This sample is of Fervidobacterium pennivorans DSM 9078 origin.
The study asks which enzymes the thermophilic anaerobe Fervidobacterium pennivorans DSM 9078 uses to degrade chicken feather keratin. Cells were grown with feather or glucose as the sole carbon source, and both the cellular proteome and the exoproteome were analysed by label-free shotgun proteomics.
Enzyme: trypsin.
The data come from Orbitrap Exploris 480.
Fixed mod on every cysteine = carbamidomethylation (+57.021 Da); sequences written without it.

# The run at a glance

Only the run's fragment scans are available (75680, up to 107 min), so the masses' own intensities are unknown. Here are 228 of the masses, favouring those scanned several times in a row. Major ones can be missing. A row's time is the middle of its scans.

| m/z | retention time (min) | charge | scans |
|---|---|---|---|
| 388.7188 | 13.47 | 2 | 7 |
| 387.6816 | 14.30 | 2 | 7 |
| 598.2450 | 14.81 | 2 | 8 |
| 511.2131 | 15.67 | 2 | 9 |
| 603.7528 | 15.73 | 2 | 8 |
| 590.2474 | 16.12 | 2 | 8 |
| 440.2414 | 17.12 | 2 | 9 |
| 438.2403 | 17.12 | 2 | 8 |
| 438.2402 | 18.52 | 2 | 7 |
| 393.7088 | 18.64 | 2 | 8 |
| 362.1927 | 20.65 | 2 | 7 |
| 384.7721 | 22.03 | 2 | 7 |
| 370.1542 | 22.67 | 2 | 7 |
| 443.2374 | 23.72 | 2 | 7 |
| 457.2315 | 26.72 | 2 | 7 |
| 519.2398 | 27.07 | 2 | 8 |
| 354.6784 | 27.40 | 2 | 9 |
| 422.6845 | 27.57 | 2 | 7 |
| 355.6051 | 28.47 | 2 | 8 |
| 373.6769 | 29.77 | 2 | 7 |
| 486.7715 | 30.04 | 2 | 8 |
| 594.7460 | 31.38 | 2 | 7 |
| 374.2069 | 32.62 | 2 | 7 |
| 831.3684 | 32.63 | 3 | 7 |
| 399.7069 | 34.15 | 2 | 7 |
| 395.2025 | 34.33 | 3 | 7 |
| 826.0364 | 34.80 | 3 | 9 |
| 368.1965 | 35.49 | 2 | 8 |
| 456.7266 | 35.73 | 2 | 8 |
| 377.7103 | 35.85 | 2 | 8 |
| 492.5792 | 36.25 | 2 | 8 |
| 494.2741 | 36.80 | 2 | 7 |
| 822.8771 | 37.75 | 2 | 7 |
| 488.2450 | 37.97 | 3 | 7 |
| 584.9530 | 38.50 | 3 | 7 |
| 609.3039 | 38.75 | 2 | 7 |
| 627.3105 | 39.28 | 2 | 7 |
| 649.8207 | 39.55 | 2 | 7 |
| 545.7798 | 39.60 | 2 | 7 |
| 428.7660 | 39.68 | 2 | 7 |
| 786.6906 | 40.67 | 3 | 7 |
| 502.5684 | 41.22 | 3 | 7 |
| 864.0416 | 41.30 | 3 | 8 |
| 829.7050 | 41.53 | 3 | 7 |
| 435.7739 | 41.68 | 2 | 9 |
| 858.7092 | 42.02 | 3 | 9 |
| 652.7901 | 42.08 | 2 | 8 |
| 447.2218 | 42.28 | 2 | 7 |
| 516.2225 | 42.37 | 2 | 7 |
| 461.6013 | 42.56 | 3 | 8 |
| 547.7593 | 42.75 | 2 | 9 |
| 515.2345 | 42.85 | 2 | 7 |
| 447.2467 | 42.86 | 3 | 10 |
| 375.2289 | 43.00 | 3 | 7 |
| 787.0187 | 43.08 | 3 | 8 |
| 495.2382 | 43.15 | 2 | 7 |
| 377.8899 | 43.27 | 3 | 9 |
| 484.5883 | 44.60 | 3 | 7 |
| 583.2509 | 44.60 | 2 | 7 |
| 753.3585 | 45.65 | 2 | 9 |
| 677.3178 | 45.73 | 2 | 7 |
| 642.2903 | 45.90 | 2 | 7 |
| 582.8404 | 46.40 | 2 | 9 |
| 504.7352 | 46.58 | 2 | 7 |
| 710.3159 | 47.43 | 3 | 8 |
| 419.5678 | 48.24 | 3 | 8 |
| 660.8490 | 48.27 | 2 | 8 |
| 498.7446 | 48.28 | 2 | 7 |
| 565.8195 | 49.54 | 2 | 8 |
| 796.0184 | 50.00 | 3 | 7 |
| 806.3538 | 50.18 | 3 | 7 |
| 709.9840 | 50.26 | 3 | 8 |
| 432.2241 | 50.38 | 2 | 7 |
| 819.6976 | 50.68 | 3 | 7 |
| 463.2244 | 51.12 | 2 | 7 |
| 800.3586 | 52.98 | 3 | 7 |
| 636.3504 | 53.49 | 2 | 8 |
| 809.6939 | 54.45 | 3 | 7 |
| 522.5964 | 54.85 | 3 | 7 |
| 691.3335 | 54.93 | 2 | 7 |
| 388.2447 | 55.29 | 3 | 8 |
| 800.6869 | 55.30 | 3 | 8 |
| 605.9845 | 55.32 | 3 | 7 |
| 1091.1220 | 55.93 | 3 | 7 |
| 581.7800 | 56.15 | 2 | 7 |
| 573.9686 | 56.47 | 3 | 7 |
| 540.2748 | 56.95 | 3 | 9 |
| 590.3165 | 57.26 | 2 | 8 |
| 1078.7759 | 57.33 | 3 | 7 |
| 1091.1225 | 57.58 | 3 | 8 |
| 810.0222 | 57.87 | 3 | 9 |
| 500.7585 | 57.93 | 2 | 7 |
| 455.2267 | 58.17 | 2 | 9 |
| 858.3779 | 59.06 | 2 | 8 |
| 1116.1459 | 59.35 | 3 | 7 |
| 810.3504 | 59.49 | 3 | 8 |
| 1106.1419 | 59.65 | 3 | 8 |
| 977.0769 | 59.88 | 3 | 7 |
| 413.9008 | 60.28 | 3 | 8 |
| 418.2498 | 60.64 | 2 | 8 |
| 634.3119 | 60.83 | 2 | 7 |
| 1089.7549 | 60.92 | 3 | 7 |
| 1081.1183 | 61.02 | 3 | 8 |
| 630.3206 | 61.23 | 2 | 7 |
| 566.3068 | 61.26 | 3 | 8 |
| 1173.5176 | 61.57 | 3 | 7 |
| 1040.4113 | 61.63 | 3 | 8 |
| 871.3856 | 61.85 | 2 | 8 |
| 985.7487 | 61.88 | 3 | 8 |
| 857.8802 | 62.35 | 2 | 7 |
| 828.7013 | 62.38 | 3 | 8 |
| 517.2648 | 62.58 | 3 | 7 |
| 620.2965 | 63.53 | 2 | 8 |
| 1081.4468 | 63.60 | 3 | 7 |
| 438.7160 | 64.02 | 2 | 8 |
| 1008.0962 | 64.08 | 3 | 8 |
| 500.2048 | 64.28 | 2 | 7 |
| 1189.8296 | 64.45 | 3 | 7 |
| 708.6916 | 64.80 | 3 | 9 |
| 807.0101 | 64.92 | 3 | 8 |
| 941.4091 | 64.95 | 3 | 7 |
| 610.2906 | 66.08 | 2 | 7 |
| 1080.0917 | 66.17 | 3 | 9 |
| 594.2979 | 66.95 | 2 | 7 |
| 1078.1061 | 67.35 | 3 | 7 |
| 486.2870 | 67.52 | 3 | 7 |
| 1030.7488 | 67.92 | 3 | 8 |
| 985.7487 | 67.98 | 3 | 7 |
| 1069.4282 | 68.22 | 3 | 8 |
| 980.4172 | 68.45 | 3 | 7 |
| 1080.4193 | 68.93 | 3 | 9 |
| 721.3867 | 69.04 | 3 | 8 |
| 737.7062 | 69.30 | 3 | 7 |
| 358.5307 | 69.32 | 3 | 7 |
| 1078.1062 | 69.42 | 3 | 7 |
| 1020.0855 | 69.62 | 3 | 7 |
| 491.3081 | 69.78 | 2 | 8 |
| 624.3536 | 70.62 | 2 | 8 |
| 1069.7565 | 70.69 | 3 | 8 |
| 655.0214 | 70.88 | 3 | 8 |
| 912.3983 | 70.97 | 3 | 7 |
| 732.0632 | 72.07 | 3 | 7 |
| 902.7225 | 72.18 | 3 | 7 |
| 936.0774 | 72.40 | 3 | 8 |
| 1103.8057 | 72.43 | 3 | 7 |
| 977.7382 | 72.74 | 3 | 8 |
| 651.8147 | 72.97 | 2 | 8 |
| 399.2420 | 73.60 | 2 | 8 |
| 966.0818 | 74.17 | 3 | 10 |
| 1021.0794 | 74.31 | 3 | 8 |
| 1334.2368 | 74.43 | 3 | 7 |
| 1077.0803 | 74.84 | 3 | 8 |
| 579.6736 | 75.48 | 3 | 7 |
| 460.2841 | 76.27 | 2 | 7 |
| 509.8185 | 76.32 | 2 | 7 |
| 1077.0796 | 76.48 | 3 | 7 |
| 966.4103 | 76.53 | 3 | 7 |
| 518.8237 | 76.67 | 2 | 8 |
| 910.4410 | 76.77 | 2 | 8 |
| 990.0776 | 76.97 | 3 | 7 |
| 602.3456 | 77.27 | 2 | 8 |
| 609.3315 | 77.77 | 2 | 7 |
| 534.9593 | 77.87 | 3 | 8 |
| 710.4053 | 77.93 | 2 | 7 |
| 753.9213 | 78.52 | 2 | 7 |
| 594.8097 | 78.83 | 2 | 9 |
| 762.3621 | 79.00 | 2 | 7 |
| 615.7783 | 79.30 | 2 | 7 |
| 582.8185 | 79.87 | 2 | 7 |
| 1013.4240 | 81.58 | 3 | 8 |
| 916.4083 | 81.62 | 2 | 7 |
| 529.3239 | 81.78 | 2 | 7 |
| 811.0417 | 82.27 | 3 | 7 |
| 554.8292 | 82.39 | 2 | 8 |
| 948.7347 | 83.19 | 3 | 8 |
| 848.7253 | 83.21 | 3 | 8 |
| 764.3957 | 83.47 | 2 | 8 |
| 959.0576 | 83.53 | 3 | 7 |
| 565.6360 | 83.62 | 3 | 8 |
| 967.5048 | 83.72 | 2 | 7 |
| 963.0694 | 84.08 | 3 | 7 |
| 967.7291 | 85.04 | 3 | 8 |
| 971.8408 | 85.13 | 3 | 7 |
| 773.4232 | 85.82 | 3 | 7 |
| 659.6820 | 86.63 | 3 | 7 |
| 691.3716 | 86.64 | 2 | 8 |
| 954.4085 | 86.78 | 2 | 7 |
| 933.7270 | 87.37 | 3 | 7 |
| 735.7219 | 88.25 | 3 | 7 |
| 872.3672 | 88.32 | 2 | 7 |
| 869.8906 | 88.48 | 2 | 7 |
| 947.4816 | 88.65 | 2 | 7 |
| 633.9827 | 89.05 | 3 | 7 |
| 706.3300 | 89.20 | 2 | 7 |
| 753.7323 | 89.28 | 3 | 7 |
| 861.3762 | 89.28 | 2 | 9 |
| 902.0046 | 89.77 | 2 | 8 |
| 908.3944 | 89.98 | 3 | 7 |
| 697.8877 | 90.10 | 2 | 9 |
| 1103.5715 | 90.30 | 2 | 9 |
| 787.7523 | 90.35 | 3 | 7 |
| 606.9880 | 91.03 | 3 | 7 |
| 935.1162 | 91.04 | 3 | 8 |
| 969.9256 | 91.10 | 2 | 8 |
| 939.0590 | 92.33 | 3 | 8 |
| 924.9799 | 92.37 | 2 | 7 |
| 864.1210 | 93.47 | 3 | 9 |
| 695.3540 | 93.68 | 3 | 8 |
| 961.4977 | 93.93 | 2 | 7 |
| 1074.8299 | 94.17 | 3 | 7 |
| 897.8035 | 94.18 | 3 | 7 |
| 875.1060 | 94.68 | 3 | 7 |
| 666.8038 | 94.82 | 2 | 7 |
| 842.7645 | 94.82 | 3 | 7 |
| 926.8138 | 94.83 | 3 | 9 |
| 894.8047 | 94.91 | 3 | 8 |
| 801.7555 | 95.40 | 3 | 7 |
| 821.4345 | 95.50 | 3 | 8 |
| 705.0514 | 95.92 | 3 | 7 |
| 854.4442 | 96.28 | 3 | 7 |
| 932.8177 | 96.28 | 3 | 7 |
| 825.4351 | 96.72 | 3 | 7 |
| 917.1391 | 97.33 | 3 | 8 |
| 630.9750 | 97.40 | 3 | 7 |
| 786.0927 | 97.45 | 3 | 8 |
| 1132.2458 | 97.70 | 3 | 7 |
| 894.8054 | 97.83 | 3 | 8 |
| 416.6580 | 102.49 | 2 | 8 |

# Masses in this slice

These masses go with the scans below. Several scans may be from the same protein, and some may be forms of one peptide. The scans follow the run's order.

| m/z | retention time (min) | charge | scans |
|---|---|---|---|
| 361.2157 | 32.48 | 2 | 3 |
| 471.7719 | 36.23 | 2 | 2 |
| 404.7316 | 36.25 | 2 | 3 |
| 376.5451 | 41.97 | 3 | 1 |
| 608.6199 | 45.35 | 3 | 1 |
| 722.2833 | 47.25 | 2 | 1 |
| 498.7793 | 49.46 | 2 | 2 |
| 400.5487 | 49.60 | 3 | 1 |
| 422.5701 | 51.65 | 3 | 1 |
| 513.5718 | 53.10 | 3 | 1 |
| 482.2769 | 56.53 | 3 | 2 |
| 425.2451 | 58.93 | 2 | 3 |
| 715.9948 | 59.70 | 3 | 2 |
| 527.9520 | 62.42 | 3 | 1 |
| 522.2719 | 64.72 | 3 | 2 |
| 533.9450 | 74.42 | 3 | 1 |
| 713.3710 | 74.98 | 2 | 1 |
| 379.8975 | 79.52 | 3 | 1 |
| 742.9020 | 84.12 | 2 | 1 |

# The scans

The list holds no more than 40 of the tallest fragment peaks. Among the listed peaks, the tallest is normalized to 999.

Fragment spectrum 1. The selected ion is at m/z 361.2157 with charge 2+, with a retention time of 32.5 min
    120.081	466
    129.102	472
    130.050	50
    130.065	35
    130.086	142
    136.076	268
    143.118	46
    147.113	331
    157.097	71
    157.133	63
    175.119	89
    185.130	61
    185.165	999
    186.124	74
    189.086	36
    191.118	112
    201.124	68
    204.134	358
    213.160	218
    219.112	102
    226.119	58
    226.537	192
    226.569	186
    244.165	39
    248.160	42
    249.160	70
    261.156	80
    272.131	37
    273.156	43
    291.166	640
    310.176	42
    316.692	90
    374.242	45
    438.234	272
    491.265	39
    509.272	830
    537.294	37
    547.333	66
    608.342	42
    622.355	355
Peak identities:
- y1, 147.113
- y2, 204.134
- y3, 291.166
- y4, 438.234
- y5, 509.272
- y6, 622.355
- b2, 213.160
- y1-H2O, 129.102
- y1-NH3, 130.086
- y2-H2O, 186.124
- y3-H2O, 273.156
- y5-H2O, 491.265
- a2, 185.165
- LA-CO internal, 157.133
- LA internal, 185.130
- AF-CO internal, 191.118
- AF internal, 219.112
- imm. F, 120.081
Hits:
1) VLAFSGK [99%]

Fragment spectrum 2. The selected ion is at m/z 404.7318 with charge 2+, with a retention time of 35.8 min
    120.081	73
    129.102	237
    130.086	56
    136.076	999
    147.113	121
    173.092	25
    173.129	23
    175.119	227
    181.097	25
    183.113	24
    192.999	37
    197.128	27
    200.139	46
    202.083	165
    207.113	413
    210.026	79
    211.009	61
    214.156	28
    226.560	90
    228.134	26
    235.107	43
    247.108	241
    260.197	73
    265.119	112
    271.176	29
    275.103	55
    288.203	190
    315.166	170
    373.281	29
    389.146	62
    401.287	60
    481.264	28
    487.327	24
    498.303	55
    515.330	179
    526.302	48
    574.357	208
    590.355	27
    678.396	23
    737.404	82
Peak identities:
- y1, 147.113
- y2, 260.197
- y3, 373.281
- y4, 487.327
- y5, 574.357
- b2, 235.107
- y1-H2O, 129.102
- y1-NH3, 130.086
- a2, 207.113
- NL-CO internal, 200.139
- SN internal, 202.083
- NL internal, 228.134
- SNL internal, 315.166
- imm. Y, 136.076
Hits:
1) AYSNLLK [95%]

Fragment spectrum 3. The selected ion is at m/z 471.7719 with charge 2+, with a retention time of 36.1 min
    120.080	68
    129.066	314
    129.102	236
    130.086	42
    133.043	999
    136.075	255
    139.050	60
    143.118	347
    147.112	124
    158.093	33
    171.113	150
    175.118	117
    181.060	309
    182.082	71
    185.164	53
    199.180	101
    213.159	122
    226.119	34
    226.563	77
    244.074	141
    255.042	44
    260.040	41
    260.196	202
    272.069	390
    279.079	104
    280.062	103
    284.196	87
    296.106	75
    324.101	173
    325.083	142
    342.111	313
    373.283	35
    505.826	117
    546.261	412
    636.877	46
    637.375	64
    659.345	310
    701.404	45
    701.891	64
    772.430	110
Peak identities:
- y1, 175.118
- y5, 546.261
- y6, 659.345
- y7, 772.430
- b2, 171.113
- b3, 284.196
- y1-NH3, 158.093
- a2, 143.118
Hits:
1) GIIIGQEGR [99%]

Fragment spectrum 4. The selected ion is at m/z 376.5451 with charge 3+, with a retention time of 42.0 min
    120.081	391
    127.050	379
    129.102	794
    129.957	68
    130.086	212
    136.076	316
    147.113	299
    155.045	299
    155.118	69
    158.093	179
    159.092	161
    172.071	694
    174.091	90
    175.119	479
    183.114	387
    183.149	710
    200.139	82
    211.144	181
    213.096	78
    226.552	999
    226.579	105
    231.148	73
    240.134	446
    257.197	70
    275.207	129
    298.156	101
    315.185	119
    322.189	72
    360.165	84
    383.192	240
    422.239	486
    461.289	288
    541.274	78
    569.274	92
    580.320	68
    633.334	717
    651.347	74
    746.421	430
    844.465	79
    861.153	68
Peak identities:
- y1, 147.113
- y2, 275.207
- y3, 461.289
- y3^2, 231.148
- y5, 633.334
- y6, 746.421
- y7^2, 422.239
- b2, 172.071
- y1-H2O, 129.102
- y1-NH3, 130.086
- y2-H2O, 257.197
- b2-NH3, 155.045
- PLGD internal, 383.192
- PLGDW internal, 569.274
- imm. W, 159.092
Hits:
1) GNIPLGDWKK [99%]

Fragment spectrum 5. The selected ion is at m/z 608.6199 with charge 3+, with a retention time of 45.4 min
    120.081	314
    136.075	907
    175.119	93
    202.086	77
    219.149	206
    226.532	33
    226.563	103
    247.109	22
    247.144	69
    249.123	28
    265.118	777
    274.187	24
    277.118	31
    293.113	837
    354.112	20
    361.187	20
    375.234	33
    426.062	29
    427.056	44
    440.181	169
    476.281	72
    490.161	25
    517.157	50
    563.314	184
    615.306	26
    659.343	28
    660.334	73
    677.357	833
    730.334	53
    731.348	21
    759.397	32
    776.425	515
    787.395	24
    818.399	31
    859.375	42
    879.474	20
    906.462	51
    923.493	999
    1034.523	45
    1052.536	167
Peak identities:
- y6, 818.399
- b5, 615.306
- b6, 730.334
- b7, 859.375
- imm. F, 120.081
- imm. Y, 136.075
Hits:
1) RELSEDEFYEHIEK [50%]

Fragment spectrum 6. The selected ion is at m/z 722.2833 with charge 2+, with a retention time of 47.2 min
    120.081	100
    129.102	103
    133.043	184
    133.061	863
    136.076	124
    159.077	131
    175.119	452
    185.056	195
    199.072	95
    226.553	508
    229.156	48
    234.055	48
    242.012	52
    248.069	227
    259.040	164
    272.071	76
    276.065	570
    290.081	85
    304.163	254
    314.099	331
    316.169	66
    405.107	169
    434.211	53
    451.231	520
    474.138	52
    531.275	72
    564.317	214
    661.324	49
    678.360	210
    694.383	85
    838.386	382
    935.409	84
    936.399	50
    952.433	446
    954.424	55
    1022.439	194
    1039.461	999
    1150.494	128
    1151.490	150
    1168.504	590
Peak identities:
- y1, 175.119
- y2, 304.163
- y3, 451.231
- y4, 564.317
- y5, 678.360
- y6, 838.386
- y7, 952.433
- y8, 1039.461
- y9, 1168.504
- b2, 276.065
- b3, 405.107
- y5-NH3, 661.324
- y7-NH3, 935.409
- y8-NH3, 1022.439
- y9-H2O, 1150.494
- y9-NH3, 1151.490
- a2, 248.069
- CE-H2O internal, 272.071
- CE internal, 290.081
- imm. F, 120.081
- imm. C(cam), 133.043
Hits:
1) DCESNCNLFER [99%]

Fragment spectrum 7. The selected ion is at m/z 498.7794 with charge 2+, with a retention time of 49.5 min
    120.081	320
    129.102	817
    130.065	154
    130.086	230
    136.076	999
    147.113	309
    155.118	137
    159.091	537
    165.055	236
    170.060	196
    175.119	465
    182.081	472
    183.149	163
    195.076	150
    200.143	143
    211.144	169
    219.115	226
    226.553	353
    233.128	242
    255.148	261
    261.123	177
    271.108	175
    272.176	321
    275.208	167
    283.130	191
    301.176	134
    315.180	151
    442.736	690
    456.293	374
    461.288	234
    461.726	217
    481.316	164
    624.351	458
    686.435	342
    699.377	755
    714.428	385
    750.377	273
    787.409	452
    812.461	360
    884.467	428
Peak identities:
- y1, 182.081
- y2, 283.130
- b5^2, 301.176
- b6, 714.428
- a6, 686.435
- imm. Y, 136.076
Hits:
1) IYRAPLTY [50%]

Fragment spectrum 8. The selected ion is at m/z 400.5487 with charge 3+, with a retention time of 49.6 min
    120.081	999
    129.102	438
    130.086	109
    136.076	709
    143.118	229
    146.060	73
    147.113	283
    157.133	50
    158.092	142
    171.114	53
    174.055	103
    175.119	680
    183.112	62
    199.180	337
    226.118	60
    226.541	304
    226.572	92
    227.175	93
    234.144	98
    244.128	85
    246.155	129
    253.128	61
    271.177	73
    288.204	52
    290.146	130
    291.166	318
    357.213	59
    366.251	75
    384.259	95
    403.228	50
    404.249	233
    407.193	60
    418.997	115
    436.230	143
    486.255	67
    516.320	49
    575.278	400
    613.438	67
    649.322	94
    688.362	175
Peak identities:
- y1, 147.113
- y2, 234.144
- y3, 291.166
- y4, 404.249
- b2, 244.128
- b3, 357.213
- b4, 486.255
- b5, 649.322
- y1-H2O, 129.102
- y1-NH3, 130.086
- b2-H2O, 226.118
- LG-CO internal, 143.118
- LG internal, 171.114
- imm. F, 120.081
- imm. Y, 136.076
Hits:
1) KDIEYFLGSK [99%]

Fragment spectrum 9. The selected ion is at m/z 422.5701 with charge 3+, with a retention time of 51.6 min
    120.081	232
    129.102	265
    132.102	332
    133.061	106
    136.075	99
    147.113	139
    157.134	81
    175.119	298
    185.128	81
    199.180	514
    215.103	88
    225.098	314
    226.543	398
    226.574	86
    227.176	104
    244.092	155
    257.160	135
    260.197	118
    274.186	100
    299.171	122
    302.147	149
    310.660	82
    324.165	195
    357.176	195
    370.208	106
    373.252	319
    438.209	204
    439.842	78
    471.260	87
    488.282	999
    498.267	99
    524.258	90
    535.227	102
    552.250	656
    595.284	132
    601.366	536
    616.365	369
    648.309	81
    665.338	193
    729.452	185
Peak identities:
- y1, 175.119
- y2, 274.186
- y3, 373.252
- y4, 488.282
- y5, 601.366
- b2, 225.098
- b3, 324.165
- b4, 438.209
- b5, 552.250
- b6, 665.338
- y2-NH3, 257.160
- y4-NH3, 471.260
- b5-NH3, 535.227
- b6-NH3, 648.309
- a5, 524.258
- LL-CO internal, 199.180
- DV internal, 215.103
- LL internal, 227.176
Hits:
1) SHVNNLLDVVR [99%]

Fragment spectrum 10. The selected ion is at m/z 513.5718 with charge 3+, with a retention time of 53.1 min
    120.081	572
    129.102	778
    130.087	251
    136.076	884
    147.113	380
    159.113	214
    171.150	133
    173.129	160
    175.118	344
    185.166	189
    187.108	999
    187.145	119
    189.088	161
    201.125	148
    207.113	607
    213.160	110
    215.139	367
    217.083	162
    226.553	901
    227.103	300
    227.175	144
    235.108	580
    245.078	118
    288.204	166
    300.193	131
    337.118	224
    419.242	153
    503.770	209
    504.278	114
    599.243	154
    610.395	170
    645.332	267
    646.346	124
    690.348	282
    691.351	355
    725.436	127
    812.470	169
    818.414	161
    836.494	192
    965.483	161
Peak identities:
- y1, 147.113
- y6, 818.414
- y7, 965.483
- b2, 201.125
- y1-H2O, 129.102
- y1-NH3, 130.087
- a2, 173.129
- imm. F, 120.081
- imm. Y, 136.076
Hits:
1) LSEDEFYEHIEK [80%]

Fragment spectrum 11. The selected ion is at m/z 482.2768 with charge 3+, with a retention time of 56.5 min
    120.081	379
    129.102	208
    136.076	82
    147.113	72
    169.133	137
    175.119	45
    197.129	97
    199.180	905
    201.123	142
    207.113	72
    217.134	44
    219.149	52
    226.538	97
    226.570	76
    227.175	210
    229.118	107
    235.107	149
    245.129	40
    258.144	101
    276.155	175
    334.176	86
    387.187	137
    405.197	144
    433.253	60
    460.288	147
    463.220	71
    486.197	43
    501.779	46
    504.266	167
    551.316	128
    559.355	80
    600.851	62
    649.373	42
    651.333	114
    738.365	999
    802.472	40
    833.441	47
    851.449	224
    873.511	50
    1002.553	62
Peak identities:
- y1, 175.119
- y4, 460.288
- y5, 559.355
- y7, 802.472
- y8, 873.511
- y9, 1002.553
- y9^2, 501.779
- y10^2, 551.316
- y11^2, 600.851
- y12^2, 649.373
- y12^3, 433.253
- b2, 245.129
- a2, 217.134
- imm. F, 120.081
Hits:
1) FPVVEADKVTLAR [99%]
Likely co-fragmented peptide: LLSFVEEK [z=2] - y1 147.113, b2 227.175, y2 276.155, y3 405.197, y4 504.266, y5 651.333, y6 738.365, y7 851.449

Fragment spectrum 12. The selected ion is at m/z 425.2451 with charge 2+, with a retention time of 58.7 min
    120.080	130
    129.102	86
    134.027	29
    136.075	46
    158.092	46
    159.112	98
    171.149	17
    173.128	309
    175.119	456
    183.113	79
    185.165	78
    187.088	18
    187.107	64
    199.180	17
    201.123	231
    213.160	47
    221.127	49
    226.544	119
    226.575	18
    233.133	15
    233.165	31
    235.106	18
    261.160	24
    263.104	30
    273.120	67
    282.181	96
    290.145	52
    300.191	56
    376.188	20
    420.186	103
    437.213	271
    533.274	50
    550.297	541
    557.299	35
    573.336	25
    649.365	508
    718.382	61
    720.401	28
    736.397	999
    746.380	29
Peak identities:
- y1, 175.119
- y2, 290.145
- y3, 437.213
- y4, 550.297
- y5, 649.365
- y6, 736.397
- b2, 201.123
- b3, 300.191
- y1-NH3, 158.092
- y2-NH3, 273.120
- y3-NH3, 420.186
- y4-NH3, 533.274
- y6-H2O, 718.382
- b2-H2O, 183.113
- b3-H2O, 282.181
- a2, 173.128
- SV-CO internal, 159.112
- VL-CO internal, 185.165
- SV internal, 187.107
- VL internal, 213.160
- LF-CO internal, 233.165
- FD-CO internal, 235.106
- LF internal, 261.160
- FD internal, 263.104
- LFD internal, 376.188
- imm. F, 120.080
Hits:
1) ISVLFDR [99%]

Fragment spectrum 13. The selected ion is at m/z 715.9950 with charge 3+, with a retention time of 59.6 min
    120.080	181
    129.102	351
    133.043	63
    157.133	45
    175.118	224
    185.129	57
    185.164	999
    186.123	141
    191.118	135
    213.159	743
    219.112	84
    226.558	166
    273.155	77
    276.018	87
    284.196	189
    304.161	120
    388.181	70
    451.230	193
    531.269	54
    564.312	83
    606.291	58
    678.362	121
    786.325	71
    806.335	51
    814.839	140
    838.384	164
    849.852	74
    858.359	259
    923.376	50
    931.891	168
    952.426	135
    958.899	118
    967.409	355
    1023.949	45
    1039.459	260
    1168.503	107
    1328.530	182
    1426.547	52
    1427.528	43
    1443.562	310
Compared with scan 6, this peptide measures about 702.41 Da heavier. Shared peaks include that scan's y2, y3, y4, y5, y6, y7, y8 and y9.
Peak identities:
- y1, 175.118
- y2, 304.161
- y3, 451.230
- y4, 564.312
- y5, 678.362
- y6, 838.384
- y7, 952.426
- y8, 1039.459
- y9, 1168.503
- y10, 1328.530
- y11, 1443.562
- y12^2, 786.325
- y13^2, 814.839
- y14^2, 858.359
- y15^2, 931.891
- y16^2, 967.409
- y17^2, 1023.949
- b2, 213.159
- b3, 284.196
- y13-NH3^2, 806.335
- y15-NH3^2, 923.376
- y16-NH3^2, 958.899
- a2, 185.164
- LA-CO internal, 157.133
- LA internal, 185.129
- GK internal, 186.123
- AF-CO internal, 191.118
- AF internal, 219.112
- SGK internal, 273.155
- SGKD internal, 388.181
- imm. F, 120.080
- imm. C(cam), 133.043
Hits:
1) VLAFSGKDCESNCNLFER [99%]

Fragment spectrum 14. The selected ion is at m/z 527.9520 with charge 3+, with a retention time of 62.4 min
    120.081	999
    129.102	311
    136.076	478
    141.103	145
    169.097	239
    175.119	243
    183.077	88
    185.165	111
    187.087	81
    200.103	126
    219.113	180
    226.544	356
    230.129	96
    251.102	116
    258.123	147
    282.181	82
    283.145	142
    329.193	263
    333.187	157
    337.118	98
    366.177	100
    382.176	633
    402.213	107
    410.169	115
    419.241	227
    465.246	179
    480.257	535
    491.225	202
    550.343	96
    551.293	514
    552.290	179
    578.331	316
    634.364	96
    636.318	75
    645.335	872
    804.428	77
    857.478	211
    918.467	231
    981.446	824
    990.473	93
Peak identities:
- y1, 175.119
- y3, 333.187
- y4, 480.257
- y5, 551.293
- b4, 465.246
- b5, 578.331
- b7, 804.428
- b8, 918.467
- b6-H2O^2, 329.193
- a2, 185.165
- DHI internal, 366.177
- imm. F, 120.081
Hits:
1) LVDHIPENLAFTGR [99%]

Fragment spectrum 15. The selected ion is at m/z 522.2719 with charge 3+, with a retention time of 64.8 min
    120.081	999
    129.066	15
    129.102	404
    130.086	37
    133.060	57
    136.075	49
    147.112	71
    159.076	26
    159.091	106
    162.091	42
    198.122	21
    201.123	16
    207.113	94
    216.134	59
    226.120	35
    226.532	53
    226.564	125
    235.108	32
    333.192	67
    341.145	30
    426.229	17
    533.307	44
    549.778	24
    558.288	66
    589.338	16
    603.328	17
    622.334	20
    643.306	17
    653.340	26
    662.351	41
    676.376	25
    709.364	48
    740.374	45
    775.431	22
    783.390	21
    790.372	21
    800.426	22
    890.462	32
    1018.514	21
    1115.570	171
Peak identities:
- y1, 147.112
- y2, 333.192
- y4, 533.307
- y5, 662.351
- y6, 775.431
- y7, 890.462
- y8, 1018.514
- y9, 1115.570
- y9^2, 558.288
- y10^2, 622.334
- y12^2, 709.364
- b2, 235.108
- b7, 790.372
- y1-H2O, 129.102
- y1-NH3, 130.086
- y9-NH3^2, 549.778
- a2, 207.113
- PQ-CO internal, 198.122
- SL internal, 201.123
- SK internal, 216.134
- PQ internal, 226.120
- PQD internal, 341.145
- imm. F, 120.081
- imm. W, 159.091
Hits:
1) FSSKPQDIESLWK [99%]

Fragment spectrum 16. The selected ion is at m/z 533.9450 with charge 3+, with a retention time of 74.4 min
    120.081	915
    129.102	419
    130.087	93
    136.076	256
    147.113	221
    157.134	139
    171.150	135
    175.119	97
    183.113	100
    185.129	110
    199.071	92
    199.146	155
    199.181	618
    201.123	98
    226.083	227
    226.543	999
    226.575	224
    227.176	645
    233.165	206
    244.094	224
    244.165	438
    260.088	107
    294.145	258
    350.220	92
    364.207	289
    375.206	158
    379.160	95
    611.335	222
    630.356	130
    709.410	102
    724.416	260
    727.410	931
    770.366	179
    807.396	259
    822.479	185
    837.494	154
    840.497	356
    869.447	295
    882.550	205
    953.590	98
Peak identities:
- y1, 147.113
- y2, 244.165
- y3, 375.206
- y5, 611.335
- y6, 724.416
- y7, 837.494
- b2, 244.094
- y1-H2O, 129.102
- y1-NH3, 130.087
- b2-H2O, 226.083
- SDG internal, 260.088
- IHV internal, 350.220
- imm. F, 120.081
Hits:
1) ENISDGFIIHVMPK [99%]

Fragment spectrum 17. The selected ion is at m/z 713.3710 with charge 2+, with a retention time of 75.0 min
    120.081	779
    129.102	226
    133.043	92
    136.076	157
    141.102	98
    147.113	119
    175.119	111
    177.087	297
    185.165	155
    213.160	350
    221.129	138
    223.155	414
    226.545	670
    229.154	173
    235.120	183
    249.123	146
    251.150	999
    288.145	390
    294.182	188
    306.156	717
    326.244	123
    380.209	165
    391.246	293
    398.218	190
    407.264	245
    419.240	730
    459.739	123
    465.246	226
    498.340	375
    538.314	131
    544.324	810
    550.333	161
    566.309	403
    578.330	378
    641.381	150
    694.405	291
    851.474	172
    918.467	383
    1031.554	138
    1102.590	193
Compared with scan 14, the neutral mass is about 156.11 Da lighter. The peaks in common include that scan's b4, b5 and b8. Moved by the same mass: that scan's y3 to 177.087 (y2 here).
Peak identities:
- y2, 177.087
- b2, 213.160
- b4, 465.246
- b5, 578.330
- b8, 918.467
- b8^2, 459.739
- b9, 1031.554
- b10, 1102.590
- a2, 185.165
- a5, 550.333
- imm. F, 120.081
Hits:
1) LVDHIPENLAFTG [99%]

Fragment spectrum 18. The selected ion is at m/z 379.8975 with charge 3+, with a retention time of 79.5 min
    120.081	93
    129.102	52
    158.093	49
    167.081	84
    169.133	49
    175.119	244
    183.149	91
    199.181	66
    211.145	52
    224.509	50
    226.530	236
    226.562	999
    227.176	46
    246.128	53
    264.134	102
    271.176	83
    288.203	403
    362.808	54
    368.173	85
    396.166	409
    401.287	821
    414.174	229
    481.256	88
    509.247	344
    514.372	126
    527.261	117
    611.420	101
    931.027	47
Peak identities:
- y1, 175.119
- y2, 288.203
- y3, 401.287
- y4, 514.372
- y5, 611.420
- b3, 414.174
- b4, 527.261
- b4^2, 264.134
- y1-NH3, 158.093
- y2-NH3, 271.176
- b3-H2O, 396.166
- b4-H2O, 509.247
- IP-CO internal, 183.149
- IL-CO internal, 199.181
- IP internal, 211.145
- IL internal, 227.176
- imm. F, 120.081
Hits:
1) EFHIPILLR [99%]

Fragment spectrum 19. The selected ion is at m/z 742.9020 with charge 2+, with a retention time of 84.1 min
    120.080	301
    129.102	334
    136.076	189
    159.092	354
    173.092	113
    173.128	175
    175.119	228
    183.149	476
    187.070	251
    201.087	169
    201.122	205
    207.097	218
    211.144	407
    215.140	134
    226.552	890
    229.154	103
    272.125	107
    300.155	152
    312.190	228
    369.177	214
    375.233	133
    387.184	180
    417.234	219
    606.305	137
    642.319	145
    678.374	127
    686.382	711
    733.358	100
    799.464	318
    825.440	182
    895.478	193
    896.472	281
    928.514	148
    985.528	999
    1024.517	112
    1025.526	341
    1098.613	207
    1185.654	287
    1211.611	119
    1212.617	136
Peak identities:
- y1, 175.119
- y3, 375.233
- y6, 686.382
- y7, 799.464
- y8, 928.514
- y9, 985.528
- y10, 1098.613
- y11, 1185.654
- b2, 187.070
- b3, 300.155
- b4, 387.184
- b9, 896.472
- b4-H2O, 369.177
Hits:
1) GEISLGEIPVDLSR [99%]

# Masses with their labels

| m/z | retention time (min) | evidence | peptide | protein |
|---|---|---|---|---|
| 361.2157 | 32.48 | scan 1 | VLAFSGK | SMODS-associated and fused to various effectors domain-containing protein (H9UDN1) |
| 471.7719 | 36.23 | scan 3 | GIIIGQEGR | era |
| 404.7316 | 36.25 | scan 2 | AYSNLLK | SMODS-associated and fused to various effectors domain-containing protein (H9UDN1) |
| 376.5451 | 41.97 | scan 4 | GNIPLGDWKK | SMODS-associated and fused to various effectors domain-containing protein (H9UDN1) |
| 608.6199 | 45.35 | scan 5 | RELSEDEFYEHIEK (uncertain) | SMODS-associated and fused to various effectors domain-containing protein (H9UDN1), if the peptide is right |
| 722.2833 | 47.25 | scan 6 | DCESNCNLFER | SMODS-associated and fused to various effectors domain-containing protein (H9UDN1) |
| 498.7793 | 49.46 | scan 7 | IYRAPLTY (uncertain) | SMODS-associated and fused to various effectors domain-containing protein (H9UDN1), if the peptide is right |
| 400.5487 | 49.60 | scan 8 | KDIEYFLGSK | era |
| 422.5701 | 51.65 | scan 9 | SHVNNLLDVVR | era |
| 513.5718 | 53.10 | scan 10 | LSEDEFYEHIEK (uncertain) | SMODS-associated and fused to various effectors domain-containing protein (H9UDN1), if the peptide is right |
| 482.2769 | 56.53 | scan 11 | FPVVEADKVTLAR | SMODS-associated and fused to various effectors domain-containing protein (H9UDN1) |
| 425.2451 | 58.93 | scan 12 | ISVLFDR | SMODS-associated and fused to various effectors domain-containing protein (H9UDN1) |
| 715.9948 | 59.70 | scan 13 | VLAFSGKDCESNCNLFER | SMODS-associated and fused to various effectors domain-containing protein (H9UDN1) |
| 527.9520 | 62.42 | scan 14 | LVDHIPENLAFTGR | SMODS-associated and fused to various effectors domain-containing protein (H9UDN1) |
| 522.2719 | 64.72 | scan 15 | FSSKPQDIESLWK | SMODS-associated and fused to various effectors domain-containing protein (H9UDN1) |
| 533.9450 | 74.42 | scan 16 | ENISDGFIIHVMPK | SMODS-associated and fused to various effectors domain-containing protein (H9UDN1) |
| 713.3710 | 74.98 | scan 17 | LVDHIPENLAFTG | SMODS-associated and fused to various effectors domain-containing protein (H9UDN1) |
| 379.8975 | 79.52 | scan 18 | EFHIPILLR | SMODS-associated and fused to various effectors domain-containing protein (H9UDN1) |
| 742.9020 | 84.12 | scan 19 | GEISLGEIPVDLSR | SMODS-associated and fused to various effectors domain-containing protein (H9UDN1) |

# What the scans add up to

- Scans 1, 2, 4, 6, 11, 12, 13, 14, 15, 16, 17, 18 and 19: 13 peptides of SMODS-associated and fused to various effectors domain-containing protein (Ferpe_1557, H9UDN1). These scans cover residues 2-8, 21-34, 93-105, 136-142, 158-171, 218-239, 245-262, 398-411 and 417-426 of its 498 residues. Scans 5, 7 and 10 may belong here too.
- Scans 3, 8 and 9: 3 peptides of GTPase Era (era, H9UA40). These scans cover residues 138-148, 239-247 and 258-267 of its 298 residues.